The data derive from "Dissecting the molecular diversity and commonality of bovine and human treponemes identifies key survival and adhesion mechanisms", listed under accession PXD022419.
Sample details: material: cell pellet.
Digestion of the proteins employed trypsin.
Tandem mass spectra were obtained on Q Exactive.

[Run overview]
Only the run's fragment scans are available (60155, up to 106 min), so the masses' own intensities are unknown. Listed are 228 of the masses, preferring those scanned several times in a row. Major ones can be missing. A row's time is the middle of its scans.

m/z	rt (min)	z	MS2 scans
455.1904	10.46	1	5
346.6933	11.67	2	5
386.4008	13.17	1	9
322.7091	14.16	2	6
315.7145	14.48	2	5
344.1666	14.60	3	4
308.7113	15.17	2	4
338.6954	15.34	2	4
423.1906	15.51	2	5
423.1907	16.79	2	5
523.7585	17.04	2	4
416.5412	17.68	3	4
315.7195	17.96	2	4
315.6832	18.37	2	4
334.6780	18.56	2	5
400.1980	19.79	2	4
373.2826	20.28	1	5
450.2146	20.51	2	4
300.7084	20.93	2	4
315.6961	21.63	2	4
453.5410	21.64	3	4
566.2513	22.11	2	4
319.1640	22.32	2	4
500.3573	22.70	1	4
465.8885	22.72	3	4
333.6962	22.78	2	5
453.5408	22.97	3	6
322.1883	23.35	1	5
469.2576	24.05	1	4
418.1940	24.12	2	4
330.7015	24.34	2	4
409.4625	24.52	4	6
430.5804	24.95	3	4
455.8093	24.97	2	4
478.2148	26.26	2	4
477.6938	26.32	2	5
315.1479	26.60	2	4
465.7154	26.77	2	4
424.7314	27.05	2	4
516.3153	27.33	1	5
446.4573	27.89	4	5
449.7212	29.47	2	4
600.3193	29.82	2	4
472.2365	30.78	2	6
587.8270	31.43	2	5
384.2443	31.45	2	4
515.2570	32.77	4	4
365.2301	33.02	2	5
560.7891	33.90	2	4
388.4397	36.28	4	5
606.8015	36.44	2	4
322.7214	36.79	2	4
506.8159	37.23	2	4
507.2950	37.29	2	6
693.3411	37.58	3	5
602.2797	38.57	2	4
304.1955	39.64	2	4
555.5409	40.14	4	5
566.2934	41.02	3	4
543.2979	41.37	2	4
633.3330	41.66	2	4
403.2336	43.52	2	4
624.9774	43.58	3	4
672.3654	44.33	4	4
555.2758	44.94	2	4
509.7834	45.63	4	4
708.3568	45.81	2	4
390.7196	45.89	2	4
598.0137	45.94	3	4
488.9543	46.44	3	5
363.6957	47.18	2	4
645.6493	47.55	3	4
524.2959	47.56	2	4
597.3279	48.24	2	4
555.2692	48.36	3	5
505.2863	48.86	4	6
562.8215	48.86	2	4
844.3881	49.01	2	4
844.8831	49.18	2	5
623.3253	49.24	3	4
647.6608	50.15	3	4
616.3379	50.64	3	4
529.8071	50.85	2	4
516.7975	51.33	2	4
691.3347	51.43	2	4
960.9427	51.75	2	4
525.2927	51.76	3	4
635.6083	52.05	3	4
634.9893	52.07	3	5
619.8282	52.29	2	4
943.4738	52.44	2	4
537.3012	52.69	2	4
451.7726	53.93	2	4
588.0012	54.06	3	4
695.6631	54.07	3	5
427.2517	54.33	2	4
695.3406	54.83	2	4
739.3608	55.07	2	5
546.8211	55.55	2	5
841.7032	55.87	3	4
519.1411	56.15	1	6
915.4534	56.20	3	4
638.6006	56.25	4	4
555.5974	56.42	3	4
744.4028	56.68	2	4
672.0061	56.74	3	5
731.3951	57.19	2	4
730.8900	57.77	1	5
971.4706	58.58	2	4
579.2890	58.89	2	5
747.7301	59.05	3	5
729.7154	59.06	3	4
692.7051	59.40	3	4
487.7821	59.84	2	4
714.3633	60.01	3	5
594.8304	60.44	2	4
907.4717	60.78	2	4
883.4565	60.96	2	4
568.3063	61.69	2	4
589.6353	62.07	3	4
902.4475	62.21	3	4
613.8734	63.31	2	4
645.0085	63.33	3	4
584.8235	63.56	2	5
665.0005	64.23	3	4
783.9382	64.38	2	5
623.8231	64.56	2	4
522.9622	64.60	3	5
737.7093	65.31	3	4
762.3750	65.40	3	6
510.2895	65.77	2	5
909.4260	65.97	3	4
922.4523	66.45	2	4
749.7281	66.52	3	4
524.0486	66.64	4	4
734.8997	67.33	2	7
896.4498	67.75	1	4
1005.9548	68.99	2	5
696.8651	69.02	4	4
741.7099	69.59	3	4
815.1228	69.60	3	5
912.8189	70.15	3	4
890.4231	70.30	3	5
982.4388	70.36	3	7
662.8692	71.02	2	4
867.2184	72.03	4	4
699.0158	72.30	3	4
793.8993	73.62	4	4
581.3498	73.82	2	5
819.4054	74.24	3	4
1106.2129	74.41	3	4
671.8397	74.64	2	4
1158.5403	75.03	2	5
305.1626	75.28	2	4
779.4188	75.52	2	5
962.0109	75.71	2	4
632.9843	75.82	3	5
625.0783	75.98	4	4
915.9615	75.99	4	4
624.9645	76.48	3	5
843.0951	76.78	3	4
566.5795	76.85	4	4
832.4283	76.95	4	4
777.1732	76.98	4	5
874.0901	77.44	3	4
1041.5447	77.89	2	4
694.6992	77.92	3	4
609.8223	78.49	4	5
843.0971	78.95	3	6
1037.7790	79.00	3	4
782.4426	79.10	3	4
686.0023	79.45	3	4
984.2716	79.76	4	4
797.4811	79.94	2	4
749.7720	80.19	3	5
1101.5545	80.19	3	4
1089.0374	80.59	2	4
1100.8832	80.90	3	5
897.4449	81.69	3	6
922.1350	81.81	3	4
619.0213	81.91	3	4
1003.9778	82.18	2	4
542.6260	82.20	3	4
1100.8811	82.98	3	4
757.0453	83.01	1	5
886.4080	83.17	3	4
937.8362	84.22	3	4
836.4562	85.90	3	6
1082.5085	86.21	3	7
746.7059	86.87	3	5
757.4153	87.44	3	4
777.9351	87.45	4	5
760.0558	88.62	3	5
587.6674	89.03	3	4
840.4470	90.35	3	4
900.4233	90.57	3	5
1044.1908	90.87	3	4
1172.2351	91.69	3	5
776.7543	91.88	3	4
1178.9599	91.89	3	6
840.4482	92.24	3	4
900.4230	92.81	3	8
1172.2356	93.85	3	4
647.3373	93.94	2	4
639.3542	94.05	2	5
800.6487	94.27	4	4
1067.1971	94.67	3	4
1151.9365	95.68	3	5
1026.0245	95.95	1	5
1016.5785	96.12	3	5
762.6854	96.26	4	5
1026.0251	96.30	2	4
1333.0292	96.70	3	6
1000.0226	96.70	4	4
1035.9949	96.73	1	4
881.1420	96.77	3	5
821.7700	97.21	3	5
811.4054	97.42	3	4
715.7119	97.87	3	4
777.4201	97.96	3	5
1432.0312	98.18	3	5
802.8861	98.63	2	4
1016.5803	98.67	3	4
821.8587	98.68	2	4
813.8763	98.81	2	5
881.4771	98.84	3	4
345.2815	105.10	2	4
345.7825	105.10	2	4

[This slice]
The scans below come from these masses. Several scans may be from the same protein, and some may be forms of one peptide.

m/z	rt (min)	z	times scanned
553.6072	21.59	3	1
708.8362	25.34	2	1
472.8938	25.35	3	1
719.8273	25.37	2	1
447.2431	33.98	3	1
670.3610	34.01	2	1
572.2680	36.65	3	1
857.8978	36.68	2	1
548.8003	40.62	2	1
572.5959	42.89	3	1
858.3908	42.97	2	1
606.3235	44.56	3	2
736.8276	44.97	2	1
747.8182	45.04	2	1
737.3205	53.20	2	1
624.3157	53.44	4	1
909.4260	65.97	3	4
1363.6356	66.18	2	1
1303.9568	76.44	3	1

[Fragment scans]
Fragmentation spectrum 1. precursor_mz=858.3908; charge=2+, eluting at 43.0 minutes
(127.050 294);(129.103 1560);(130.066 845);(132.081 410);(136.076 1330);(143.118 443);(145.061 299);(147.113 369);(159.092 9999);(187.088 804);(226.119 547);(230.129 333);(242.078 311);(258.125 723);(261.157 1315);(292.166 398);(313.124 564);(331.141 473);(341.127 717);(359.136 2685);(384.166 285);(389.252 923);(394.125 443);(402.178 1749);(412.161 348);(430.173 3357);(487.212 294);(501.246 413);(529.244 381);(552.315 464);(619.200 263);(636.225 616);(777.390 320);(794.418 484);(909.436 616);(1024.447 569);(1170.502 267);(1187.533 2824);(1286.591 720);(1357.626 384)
Hits:
1. N(+0.98)GWAVYDDQNYKNK, probability 98%
Ions assigned: y1 (147.113), y2 (261.157), y3 (389.252), y4 (552.315), y6 (794.418), y7 (909.436), y9 (1187.533), y10 (1286.591), y11 (1357.626), b3 (359.136), b4 (430.173), b5 (529.244), y1-18 (129.103), y6-17 (777.390), y9-17 (1170.502), b3-18 (341.127), b4-18 (412.161), a2 (145.061), a3 (331.141), a4 (402.178), a5 (501.246), internal WA-28 (230.129), internal WA (258.125), internal YK (292.166), internal YDD (394.125), immonium Y (136.076), immonium W (159.092)

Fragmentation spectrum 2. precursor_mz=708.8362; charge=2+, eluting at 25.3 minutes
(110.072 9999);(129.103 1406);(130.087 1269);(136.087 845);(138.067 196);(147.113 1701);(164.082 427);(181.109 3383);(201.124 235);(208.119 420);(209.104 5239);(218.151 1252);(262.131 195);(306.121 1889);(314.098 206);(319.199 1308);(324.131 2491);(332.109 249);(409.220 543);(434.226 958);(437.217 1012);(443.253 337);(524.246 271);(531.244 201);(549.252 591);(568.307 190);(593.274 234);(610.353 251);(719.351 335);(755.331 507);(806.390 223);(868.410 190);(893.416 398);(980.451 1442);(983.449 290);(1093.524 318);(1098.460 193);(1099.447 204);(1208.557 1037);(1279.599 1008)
Hits:
1. HADISSSGLDDTAK, probability 99%
Ions assigned: y1 (147.113), y2 (218.151), y3 (319.199), y4 (434.226), y5 (549.252), y7 (719.351), y8 (806.390), y9 (893.416), y10 (980.451), y11 (1093.524), y12 (1208.557), y13 (1279.599), b2 (209.104), b3 (324.131), b4 (437.217), b5 (524.246), b8 (755.331), b9 (868.410), b10 (983.449), b11 (1098.460), y1-18 (129.103), y1-17 (130.087), y2-17 (201.124), y5-18 (531.244), b3-18 (306.121), b6-18 (593.274), a2 (181.109), a4 (409.220), internal DDT-18 (314.098), internal DDT (332.109), immonium H (110.072)

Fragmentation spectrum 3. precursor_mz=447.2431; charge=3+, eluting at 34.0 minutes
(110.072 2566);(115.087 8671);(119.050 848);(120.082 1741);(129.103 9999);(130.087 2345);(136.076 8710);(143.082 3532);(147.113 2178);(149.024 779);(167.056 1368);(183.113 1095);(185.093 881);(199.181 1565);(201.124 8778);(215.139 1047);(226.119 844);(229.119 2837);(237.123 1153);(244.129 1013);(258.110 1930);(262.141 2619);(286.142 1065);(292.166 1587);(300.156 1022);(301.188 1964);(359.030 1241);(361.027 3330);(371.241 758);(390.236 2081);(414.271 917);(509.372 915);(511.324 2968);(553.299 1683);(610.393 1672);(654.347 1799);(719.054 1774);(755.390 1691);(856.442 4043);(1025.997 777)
Hits:
1. AADLLTTTYKDK, probability 99%
Ions assigned: y1 (147.113), y2 (262.141), y3 (390.236), y4 (553.299), y5 (654.347), y6 (755.390), y7 (856.442), b2 (143.082), b3 (258.110), y1-18 (129.103), y1-17 (130.087), y2-18 (244.129), a2 (115.087), internal DL-28 (201.124), internal LT (215.139), internal DL (229.119), internal YK (292.166), internal ADL (300.156), immonium Y (136.076)

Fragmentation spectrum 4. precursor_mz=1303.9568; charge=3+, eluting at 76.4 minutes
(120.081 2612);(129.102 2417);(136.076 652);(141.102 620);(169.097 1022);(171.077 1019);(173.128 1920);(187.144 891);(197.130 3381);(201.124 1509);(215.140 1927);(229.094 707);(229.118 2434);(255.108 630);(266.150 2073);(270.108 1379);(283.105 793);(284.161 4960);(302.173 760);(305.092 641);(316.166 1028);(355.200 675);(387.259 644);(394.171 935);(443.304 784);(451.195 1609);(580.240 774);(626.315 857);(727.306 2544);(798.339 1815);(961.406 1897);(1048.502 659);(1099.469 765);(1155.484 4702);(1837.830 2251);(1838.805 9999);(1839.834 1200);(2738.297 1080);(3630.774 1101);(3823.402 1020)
Hits:
1. LTSIGNGAFYDC(+57.02)SGLTSITLPDGLTSIGHYAFEGC(+57.02)SK, probability 90%
Ions assigned: y3 (394.171), y4 (451.195), y5 (580.240), y6 (727.306), y7 (798.339), y8 (961.406), y10 (1155.484), y17 (1838.805), b2 (215.140), b3 (302.173), y1-18 (129.102), b2-18 (197.130), b3-18 (284.161), b7-17 (626.315), b18-18 (1839.834), b27-17 (2738.297), a2 (187.144), internal SI-28 (173.128), internal SI (201.124), internal GNG (229.094), internal PDG (270.108), internal C(+57.02)SG (305.092), immonium F (120.081), immonium Y (136.076)

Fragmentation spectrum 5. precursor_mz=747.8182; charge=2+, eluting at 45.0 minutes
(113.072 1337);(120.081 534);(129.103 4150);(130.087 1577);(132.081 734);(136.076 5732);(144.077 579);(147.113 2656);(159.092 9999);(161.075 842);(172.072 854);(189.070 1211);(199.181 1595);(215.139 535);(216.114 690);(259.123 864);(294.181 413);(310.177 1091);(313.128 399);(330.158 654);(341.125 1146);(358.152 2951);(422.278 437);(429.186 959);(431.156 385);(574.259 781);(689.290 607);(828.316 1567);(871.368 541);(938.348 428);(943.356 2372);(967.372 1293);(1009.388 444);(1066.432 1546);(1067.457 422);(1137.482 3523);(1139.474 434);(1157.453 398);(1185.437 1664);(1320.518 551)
Hits:
1. NGWAVYDDQNYK plus a sodium ion in place of a proton (+21.982 Da), site not determined, probability 90%
Ions assigned: y1 (147.113), y2 (310.177), y5 (689.290), y7 (967.372), y8 (1066.432), y9 (1137.482), b2 (172.072), b3 (358.152), b4 (429.186), b8 (943.356), b10 (1185.437), y1-18 (129.103), y1-17 (130.087), b3-17 (341.125), a2 (144.077), a3 (330.158), immonium Y (136.076), immonium W (159.092)

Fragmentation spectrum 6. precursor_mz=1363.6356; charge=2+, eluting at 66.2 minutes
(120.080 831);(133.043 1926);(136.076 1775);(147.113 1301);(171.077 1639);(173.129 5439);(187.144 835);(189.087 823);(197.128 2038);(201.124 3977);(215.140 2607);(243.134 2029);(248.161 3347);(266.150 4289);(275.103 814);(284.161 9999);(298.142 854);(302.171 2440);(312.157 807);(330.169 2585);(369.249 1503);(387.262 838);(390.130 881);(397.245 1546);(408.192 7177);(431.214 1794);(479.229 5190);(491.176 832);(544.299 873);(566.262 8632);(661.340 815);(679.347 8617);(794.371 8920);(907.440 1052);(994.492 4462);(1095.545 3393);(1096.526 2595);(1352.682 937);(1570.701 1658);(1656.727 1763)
Hits:
1. LTSIEYDTFSGC(+57.02)SGLTSIDLSAC(+57.02)TK, probability 99%
Ions assigned: y1 (147.113), y2 (248.161), y3 (408.192), y4 (479.229), y5 (566.262), y6 (679.347), y7 (794.371), y9 (994.492), y10 (1095.545), y13 (1352.682), b2 (215.140), b3 (302.171), b5 (544.299), y6-18 (661.340), b2-18 (197.128), b3-18 (284.161), b4-18 (397.245), a2 (187.144), internal TS-18 (171.077), internal SI-28 (173.129), internal TS (189.087), internal SI (201.124), internal IE (243.134), internal SIE-18 (312.157), internal SIE (330.169), internal TSIE (431.214), immonium F (120.080), immonium C(cam) (133.043), immonium Y (136.076)

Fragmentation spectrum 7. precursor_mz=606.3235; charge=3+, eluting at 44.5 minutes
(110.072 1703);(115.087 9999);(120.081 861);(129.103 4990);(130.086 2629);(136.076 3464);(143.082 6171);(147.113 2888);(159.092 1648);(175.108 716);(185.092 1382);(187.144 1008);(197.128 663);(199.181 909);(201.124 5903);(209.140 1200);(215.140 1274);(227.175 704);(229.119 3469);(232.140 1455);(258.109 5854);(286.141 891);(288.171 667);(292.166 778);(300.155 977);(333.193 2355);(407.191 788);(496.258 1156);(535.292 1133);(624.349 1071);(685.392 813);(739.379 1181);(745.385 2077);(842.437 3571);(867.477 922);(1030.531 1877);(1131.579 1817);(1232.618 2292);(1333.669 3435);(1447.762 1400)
Compared with scan 3, the neutral mass is about 477.24 Da heavier. The peaks in common include that scan's b2, b3 and y1. Moved by the same mass: that scan's y2 to 739.379 (y5 here), y3 to 867.477 (y6 here), y4 to 1030.531 (y7 here), y5 to 1131.579 (y8 here), y6 to 1232.618 (y9 here).
Hits:
1. AADLLTTTYKDKYWK, probability 99%
Ions assigned: y1 (147.113), y2 (333.193), y3 (496.258), y4 (624.349), y5 (739.379), y6 (867.477), y7 (1030.531), y8 (1131.579), y9 (1232.618), y10 (1333.669), b2 (143.082), b3 (258.109), y1-18 (129.103), y1-17 (130.086), a2 (115.087), internal LT-28 (187.144), internal LT-18 (197.128), internal LL-28 (199.181), internal DL-28 (201.124), internal LT (215.140), internal LL (227.175), internal DL (229.119), internal YK (292.166), internal ADL (300.155), internal YKD (407.191), internal YKDK (535.292), immonium Y (136.076), immonium W (159.092)

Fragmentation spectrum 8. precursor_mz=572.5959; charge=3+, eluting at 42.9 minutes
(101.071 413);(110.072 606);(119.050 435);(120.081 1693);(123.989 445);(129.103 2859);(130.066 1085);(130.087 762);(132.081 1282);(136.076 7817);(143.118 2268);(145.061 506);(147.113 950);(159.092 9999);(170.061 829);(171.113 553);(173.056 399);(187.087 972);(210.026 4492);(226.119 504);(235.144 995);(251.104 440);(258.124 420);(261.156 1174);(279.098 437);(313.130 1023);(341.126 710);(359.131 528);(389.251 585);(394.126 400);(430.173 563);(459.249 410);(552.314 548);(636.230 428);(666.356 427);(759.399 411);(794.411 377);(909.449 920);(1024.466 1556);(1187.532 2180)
Same neutral mass as scan 1, in a different charge state and at about the same time. Shared peaks include scan 1's b4, y1, y2, y3, y4, y6, y7 and y9.
Hits:
1. N(+0.98)GWAVYDDQNYKNK, probability 98%
Ions assigned: y1 (147.113), y2 (261.156), y3 (389.251), y4 (552.314), y5 (666.356), y6 (794.411), y7 (909.449), y8 (1024.466), y9 (1187.532), b2 (173.056), b3 (359.131), b4 (430.173), y1-18 (129.103), y1-17 (130.087), b3-18 (341.126), a2 (145.061), internal AV-28 (143.118), internal AV (171.113), internal YD-28 (251.104), internal WA (258.124), internal YD (279.098), internal YDD (394.126), immonium Q (101.071), immonium Y (136.076), immonium W (159.092)

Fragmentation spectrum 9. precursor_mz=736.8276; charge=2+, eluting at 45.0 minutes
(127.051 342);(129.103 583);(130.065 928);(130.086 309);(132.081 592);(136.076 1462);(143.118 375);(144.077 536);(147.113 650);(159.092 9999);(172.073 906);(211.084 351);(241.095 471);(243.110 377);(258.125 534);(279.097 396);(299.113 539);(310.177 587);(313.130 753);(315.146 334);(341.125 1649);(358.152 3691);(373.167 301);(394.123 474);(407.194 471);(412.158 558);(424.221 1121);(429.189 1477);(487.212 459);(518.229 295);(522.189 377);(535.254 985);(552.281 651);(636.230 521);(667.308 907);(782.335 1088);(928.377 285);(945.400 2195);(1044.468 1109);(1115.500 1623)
Against scan 5, the neutral mass is about 21.98 Da lighter. Recurring here: that scan's b2, b3, b4, y1 and y2. Moved by the same mass: scan 5's y5 to 667.308, y7 to 945.400, y8 to 1044.468, y9 to 1115.500.
Hits:
1. NGWAVYDDQNYK, probability 99%
Ions assigned: y1 (147.113), y2 (310.177), y3 (424.221), y4 (552.281), y5 (667.308), y6 (782.335), y7 (945.400), y8 (1044.468), y9 (1115.500), b2 (172.073), b3 (358.152), b4 (429.189), y1-18 (129.103), y1-17 (130.086), y3-17 (407.194), y4-17 (535.254), y7-17 (928.377), b3-17 (341.125), a2 (144.077), internal QN (243.110), internal WA (258.125), internal YD (279.097), internal GWA (315.146), internal YDD (394.123), internal YDDQ (522.189), immonium Y (136.076), immonium W (159.092)

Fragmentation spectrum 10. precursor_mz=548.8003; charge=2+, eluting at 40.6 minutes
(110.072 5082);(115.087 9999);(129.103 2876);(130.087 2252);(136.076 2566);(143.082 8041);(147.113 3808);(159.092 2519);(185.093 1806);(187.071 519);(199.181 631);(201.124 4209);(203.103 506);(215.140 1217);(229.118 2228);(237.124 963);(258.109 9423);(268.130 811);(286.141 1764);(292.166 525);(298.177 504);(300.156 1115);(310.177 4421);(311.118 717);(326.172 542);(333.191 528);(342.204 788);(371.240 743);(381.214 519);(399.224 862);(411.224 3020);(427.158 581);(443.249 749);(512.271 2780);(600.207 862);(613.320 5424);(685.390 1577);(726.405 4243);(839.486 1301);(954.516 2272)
Compared with scan 3, this peptide measures about 243.12 Da lighter. Recurring here: that scan's b2, b3 and y1. Moved by the same mass: that scan's y4 to 310.177 (y2 here), y5 to 411.224 (y3 here), y6 to 512.271 (y4 here), y7 to 613.320 (y5 here).
Hits:
1. AADLLTTTYK, probability 99%
Ions assigned: y1 (147.113), y2 (310.177), y3 (411.224), y4 (512.271), y5 (613.320), y6 (726.405), y7 (839.486), y8 (954.516), b2 (143.082), b3 (258.109), y1-18 (129.103), y1-17 (130.087), y2-18 (292.166), a2 (115.087), internal TT-18 (185.093), internal AD (187.071), internal DL-28 (201.124), internal TT (203.103), internal LT (215.140), internal DL (229.118), internal ADL (300.156), internal DLL (342.204), internal DLLT (443.249), immonium Y (136.076)

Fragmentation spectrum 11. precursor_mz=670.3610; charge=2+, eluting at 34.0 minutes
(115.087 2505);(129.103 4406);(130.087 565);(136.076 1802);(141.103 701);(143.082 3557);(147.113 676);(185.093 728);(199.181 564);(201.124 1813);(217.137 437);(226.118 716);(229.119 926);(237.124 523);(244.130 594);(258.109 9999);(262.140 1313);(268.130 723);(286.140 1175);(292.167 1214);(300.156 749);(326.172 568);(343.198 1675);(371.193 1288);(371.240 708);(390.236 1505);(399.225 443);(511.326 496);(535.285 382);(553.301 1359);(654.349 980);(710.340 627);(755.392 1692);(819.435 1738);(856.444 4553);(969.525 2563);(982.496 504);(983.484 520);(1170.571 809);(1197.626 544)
The same neutral mass as scan 3, at another charge and at about the same time. The peaks in common include that scan's b3, y1, y2, y3, y4, y5, y6 and y7.
Hits:
1. AADLLTTTYKDK, probability 99%
Ions assigned: y1 (147.113), y2 (262.140), y3 (390.236), y4 (553.301), y5 (654.349), y6 (755.392), y7 (856.444), y8 (969.525), y10 (1197.626), b2 (143.082), b3 (258.109), b4 (371.193), y1-18 (129.103), y1-17 (130.087), y2-18 (244.130), y4-18 (535.285), a2 (115.087), a4 (343.198), internal DL-28 (201.124), internal DL (229.119), internal YK (292.167), internal ADL (300.156), immonium Y (136.076)

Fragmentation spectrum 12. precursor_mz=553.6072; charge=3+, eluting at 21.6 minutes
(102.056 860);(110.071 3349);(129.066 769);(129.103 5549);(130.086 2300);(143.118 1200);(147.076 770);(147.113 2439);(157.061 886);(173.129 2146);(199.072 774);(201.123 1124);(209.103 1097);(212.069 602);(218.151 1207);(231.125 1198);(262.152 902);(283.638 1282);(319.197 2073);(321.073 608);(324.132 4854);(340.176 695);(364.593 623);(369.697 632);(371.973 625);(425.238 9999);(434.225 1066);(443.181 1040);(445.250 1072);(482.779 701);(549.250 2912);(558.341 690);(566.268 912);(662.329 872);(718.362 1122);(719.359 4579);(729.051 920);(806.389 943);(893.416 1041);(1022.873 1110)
Compared with scan 2, the neutral mass is about 242.14 Da heavier. Recurring here: that scan's y1, y2, y3, y4, y5, y7, y8 and y9. Shifted by that mass: that scan's b3 to 566.268 (b5 here).
Hits:
1. NKHADISSSGLDDTAK, probability 99%
Ions assigned: y1 (147.113), y2 (218.151), y3 (319.197), y4 (434.225), y5 (549.250), y6 (662.329), y7 (719.359), y8 (806.389), y9 (893.416), b5 (566.268), b5(2+) (283.638), b6(2+) (340.176), y1-18 (129.103), y1-17 (130.086), y2-17 (201.123), y4-17(2+) (209.103), internal HAD (324.132), immonium H (110.071)

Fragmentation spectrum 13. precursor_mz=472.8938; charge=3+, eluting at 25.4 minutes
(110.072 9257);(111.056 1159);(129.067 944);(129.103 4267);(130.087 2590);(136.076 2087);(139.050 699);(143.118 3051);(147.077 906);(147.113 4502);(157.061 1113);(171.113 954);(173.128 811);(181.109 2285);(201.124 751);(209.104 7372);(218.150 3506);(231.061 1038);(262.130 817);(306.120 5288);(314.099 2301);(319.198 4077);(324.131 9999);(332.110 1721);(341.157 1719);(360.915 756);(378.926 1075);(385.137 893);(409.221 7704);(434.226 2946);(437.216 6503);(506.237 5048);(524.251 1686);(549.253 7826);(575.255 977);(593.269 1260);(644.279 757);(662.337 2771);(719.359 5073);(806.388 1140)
The same neutral mass as scan 2, in a different charge state and at about the same time. Recurring here: that scan's b5, y1, y2, y3, y4, y5, y7 and y8.
Hits:
1. HADISSSGLDDTAK, probability 99%
Ions assigned: y1 (147.113), y2 (218.150), y3 (319.198), y4 (434.226), y5 (549.253), y6 (662.337), y7 (719.359), y8 (806.388), b2 (209.104), b3 (324.131), b4 (437.216), b5 (524.251), y1-18 (129.103), y1-17 (130.087), y2-17 (201.124), b3-18 (306.120), b5-18 (506.237), b6-18 (593.269), a2 (181.109), a4 (409.221), internal GL-28 (143.118), internal GL (171.113), internal DD (231.061), internal DDT-18 (314.099), internal DDT (332.110), immonium H (110.072)

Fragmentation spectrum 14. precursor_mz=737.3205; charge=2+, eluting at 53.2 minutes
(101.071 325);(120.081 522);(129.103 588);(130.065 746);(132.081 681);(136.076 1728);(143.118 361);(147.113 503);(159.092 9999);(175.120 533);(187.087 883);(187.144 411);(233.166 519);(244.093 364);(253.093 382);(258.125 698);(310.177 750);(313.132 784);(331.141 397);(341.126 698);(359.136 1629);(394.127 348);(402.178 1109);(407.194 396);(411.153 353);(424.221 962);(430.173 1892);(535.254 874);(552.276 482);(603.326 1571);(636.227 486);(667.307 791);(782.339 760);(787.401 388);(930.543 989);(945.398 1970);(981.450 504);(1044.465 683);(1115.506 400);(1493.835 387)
Against scan 9, the neutral mass is about 0.99 Da heavier. Recurring here: that scan's y2, y3, y4, y5, y6, y7, y8 and y9. Shifted by that mass: that scan's b3 to 359.136, b4 to 430.173.
Hits:
1. N(+0.98)GWAVYDDQNYK, probability 98%
Ions assigned: y1 (147.113), y2 (310.177), y3 (424.221), y4 (552.276), y5 (667.307), y6 (782.339), y7 (945.398), y8 (1044.465), y9 (1115.506), b3 (359.136), b4 (430.173), y1-18 (129.103), y3-17 (407.194), y4-17 (535.254), b3-18 (341.126), a3 (331.141), a4 (402.178), internal DQ (244.093), internal WA (258.125), internal YDD (394.127), immonium Q (101.071), immonium Y (136.076), immonium W (159.092)

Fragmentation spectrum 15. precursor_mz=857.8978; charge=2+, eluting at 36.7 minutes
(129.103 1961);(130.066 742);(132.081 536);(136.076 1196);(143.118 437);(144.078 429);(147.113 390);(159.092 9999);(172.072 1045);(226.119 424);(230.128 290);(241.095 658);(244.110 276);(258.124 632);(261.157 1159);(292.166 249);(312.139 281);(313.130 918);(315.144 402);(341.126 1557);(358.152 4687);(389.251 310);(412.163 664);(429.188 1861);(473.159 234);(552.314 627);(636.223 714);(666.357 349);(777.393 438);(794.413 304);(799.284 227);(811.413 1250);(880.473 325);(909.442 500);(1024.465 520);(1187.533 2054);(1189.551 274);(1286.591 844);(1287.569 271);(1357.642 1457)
Relative to scan 8, this peptide measures about 0.98 Da lighter. Recurring here: that scan's y2, y3, y4, y5, y6, y7, y8 and y9. Moved by the same mass: that scan's b2 to 172.072, b3 to 358.152, b4 to 429.188.
Hits:
1. NGWAVYDDQNYKNK, probability 99%
Ions assigned: y1 (147.113), y2 (261.157), y3 (389.251), y4 (552.314), y5 (666.357), y6 (794.413), y7 (909.442), y8 (1024.465), y9 (1187.533), y10 (1286.591), y11 (1357.642), b2 (172.072), b3 (358.152), b4 (429.188), y1-18 (129.103), y6-17 (777.393), b3-17 (341.126), b4-17 (412.163), a2 (144.078), internal WA-28 (230.128), internal GW (244.110), internal WA (258.124), internal YK (292.166), internal GWA (315.144), internal DDQN (473.159), immonium Y (136.076), immonium W (159.092)

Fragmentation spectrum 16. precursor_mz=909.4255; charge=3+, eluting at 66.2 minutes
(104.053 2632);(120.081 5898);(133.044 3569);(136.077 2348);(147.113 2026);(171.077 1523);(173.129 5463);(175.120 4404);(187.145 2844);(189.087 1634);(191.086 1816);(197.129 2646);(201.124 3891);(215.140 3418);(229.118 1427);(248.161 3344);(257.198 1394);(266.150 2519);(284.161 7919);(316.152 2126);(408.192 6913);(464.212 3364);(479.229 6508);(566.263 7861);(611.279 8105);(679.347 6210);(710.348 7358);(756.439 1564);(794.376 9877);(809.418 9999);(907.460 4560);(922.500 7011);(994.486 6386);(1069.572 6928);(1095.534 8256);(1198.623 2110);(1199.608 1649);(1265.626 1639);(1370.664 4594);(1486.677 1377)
Same neutral mass as scan 6, in a different charge state and at about the same time. Shared peaks include that scan's y2, y3, y4, y5, y6, y7, y9 and y10.
Hits:
1. LTSIEYDTFSGC(+57.02)SGLTSIDLSAC(+57.02)TK, probability 99%
Ions assigned: y1 (147.113), y2 (248.161), y3 (408.192), y4 (479.229), y5 (566.263), y6 (679.347), y7 (794.376), y8 (907.460), y9 (994.486), y10 (1095.534), y12 (1265.626), b2 (215.140), b2-18 (197.129), b3-18 (284.161), a2 (187.145), internal TS-18 (171.077), internal SI-28 (173.129), internal TS (189.087), internal SI (201.124), internal ID (229.118), internal SID (316.152), immonium F (120.081), immonium C(cam) (133.044), immonium Y (136.077)
Likely also present: MSNDGDEFIVVFSSDR (2+, m/z 909.41): y1 (175.120), y4 (464.212), y5 (611.279), y6 (710.348), y7 (809.418), y8 (922.500), y9 (1069.572), y12 (1370.664)

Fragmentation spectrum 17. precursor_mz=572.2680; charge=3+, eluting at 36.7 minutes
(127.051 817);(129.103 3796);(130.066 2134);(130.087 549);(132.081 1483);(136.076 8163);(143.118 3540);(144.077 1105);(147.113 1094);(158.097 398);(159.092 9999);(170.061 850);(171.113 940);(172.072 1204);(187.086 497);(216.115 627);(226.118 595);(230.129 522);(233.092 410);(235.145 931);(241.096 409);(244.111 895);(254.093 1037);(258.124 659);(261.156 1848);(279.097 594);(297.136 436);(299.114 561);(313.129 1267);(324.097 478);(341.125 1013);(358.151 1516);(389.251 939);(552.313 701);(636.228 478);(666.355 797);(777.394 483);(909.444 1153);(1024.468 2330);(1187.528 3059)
The same neutral mass as scan 15, at another charge and at about the same time. The peaks in common include scan 15's y1, y2, y3, y4, y5, y7, y8 and y9.
Hits:
1. NGWAVYDDQNYKNK, probability 99%
Ions assigned: y1 (147.113), y2 (261.156), y3 (389.251), y4 (552.313), y5 (666.355), y7 (909.444), y8 (1024.468), y9 (1187.528), b2 (172.072), b3 (358.151), y1-18 (129.103), y1-17 (130.087), y6-17 (777.394), b3-17 (341.125), a2 (144.077), internal AV-28 (143.118), internal AV (171.113), internal WA-28 (230.129), internal WA (258.124), internal YD (279.097), immonium Y (136.076), immonium W (159.092)

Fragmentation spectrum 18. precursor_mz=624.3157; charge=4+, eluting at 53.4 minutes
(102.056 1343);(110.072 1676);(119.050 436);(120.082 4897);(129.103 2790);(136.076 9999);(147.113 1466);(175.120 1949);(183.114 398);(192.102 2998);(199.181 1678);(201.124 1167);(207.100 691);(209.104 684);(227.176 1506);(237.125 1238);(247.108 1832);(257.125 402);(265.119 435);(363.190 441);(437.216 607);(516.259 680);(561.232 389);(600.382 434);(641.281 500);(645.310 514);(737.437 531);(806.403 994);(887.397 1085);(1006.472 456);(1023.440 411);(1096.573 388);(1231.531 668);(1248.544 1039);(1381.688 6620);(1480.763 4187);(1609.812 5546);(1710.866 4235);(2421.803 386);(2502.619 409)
Relative to scan 13, the neutral mass is about 1077.57 Da heavier. Shared peaks include scan 13's b2, b4 and y1.
Hits:
1. HADISSSGLDDTAKAADLLTTTYK, probability 60%
Ions assigned: y1 (147.113), y10 (1096.573), b2 (209.104), b4 (437.216), y1-18 (129.103), y15-17 (1609.812), immonium H (110.072), immonium Y (136.076)

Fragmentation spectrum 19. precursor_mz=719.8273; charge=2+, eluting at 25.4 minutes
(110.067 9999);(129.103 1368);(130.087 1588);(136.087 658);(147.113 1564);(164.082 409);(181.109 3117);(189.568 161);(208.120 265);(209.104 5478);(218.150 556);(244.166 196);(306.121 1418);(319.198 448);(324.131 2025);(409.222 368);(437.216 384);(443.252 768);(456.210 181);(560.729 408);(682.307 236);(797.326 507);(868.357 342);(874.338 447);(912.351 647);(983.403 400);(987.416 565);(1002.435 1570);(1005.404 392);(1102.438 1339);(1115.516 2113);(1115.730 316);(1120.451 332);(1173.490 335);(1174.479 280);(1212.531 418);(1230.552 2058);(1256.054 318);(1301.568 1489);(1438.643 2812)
Relative to scan 13, this peptide measures about 21.98 Da heavier. Shared peaks include scan 13's b2, b3, b4, y1, y2 and y3. Shifted by that mass: scan 13's y4 to 456.210.
Hits:
1. HADISSSGLDDTAK with a sodium ion in place of a proton (+21.982 Da) (unlocalised), probability 90%
Ions assigned: y1 (147.113), y2 (218.150), y3 (319.198), y4 (456.210), y10 (1002.435), y11 (1115.516), y12 (1230.552), b2 (209.104), b3 (324.131), b4 (437.216), b11 (1120.451), b11(2+) (560.729), y1-18 (129.103), y1-17 (130.087), y12-18 (1212.531), b3-18 (306.121), b11-18 (1102.438), a2 (181.109), a4 (409.222), parent (1438.643)

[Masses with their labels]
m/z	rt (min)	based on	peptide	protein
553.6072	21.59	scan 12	NKHADISSSGLDDTAK	Leucine-rich repeat domain-containing protein (A0A0B7GRF2)
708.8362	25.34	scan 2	HADISSSGLDDTAK	Leucine-rich repeat domain-containing protein (A0A0B7GRF2)
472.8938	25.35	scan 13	HADISSSGLDDTAK	Leucine-rich repeat domain-containing protein (A0A0B7GRF2)
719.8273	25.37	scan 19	HADISSSGLDDTAK, carrying a sodium ion in place of a proton (+21.982 Da) at an undetermined site	Leucine-rich repeat domain-containing protein (A0A0B7GRF2)
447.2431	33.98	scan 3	AADLLTTTYKDK	Leucine-rich repeat domain-containing protein (A0A0B7GRF2)
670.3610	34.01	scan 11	AADLLTTTYKDK	Leucine-rich repeat domain-containing protein (A0A0B7GRF2)
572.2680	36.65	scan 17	NGWAVYDDQNYKNK	Leucine-rich repeat domain-containing protein (A0A0B7GRF2)
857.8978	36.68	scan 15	NGWAVYDDQNYKNK	Leucine-rich repeat domain-containing protein (A0A0B7GRF2)
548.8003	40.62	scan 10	AADLLTTTYK	Leucine-rich repeat domain-containing protein (A0A0B7GRF2)
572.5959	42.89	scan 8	N(+0.98)GWAVYDDQNYKNK	Leucine-rich repeat domain-containing protein (A0A0B7GRF2)
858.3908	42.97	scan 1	N(+0.98)GWAVYDDQNYKNK	Leucine-rich repeat domain-containing protein (A0A0B7GRF2)
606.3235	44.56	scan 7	AADLLTTTYKDKYWK	Leucine-rich repeat domain-containing protein (A0A0B7GRF2)
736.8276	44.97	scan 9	NGWAVYDDQNYK	Leucine-rich repeat domain-containing protein (A0A0B7GRF2)
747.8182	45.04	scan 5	NGWAVYDDQNYK + a sodium ion in place of a proton (+21.982 Da) (site open)	Leucine-rich repeat domain-containing protein (A0A0B7GRF2)
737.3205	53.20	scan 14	N(+0.98)GWAVYDDQNYK	Leucine-rich repeat domain-containing protein (A0A0B7GRF2)
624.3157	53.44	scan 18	HADISSSGLDDTAKAADLLTTTYK (uncertain)	Leucine-rich repeat domain-containing protein (A0A0B7GRF2), if the peptide is right
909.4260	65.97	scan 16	LTSIEYDTFSGC(+57.02)SGLTSIDLSAC(+57.02)TK	Leucine-rich repeat domain-containing protein (A0A0B7GRF2)
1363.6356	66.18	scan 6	LTSIEYDTFSGC(+57.02)SGLTSIDLSAC(+57.02)TK	Leucine-rich repeat domain-containing protein (A0A0B7GRF2)
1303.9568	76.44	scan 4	LTSIGNGAFYDC(+57.02)SGLTSITLPDGLTSIGHYAFEGC(+57.02)SK	Leucine-rich repeat domain-containing protein (A0A0B7GRF2)

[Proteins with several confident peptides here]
- Scans 1, 2, 3, 4, 5, 6, 7, 8, 9, 10, 11, 12, 13, 14, 15, 16, 17 and 19: 9 peptides of Leucine-rich repeat domain-containing protein (TPHV1_130036, A0A0B7GRF2, Treponema phagedenis). These scans cover residues 288-349 and 359-401 of its 403 residues. Scan 18 may belong here too.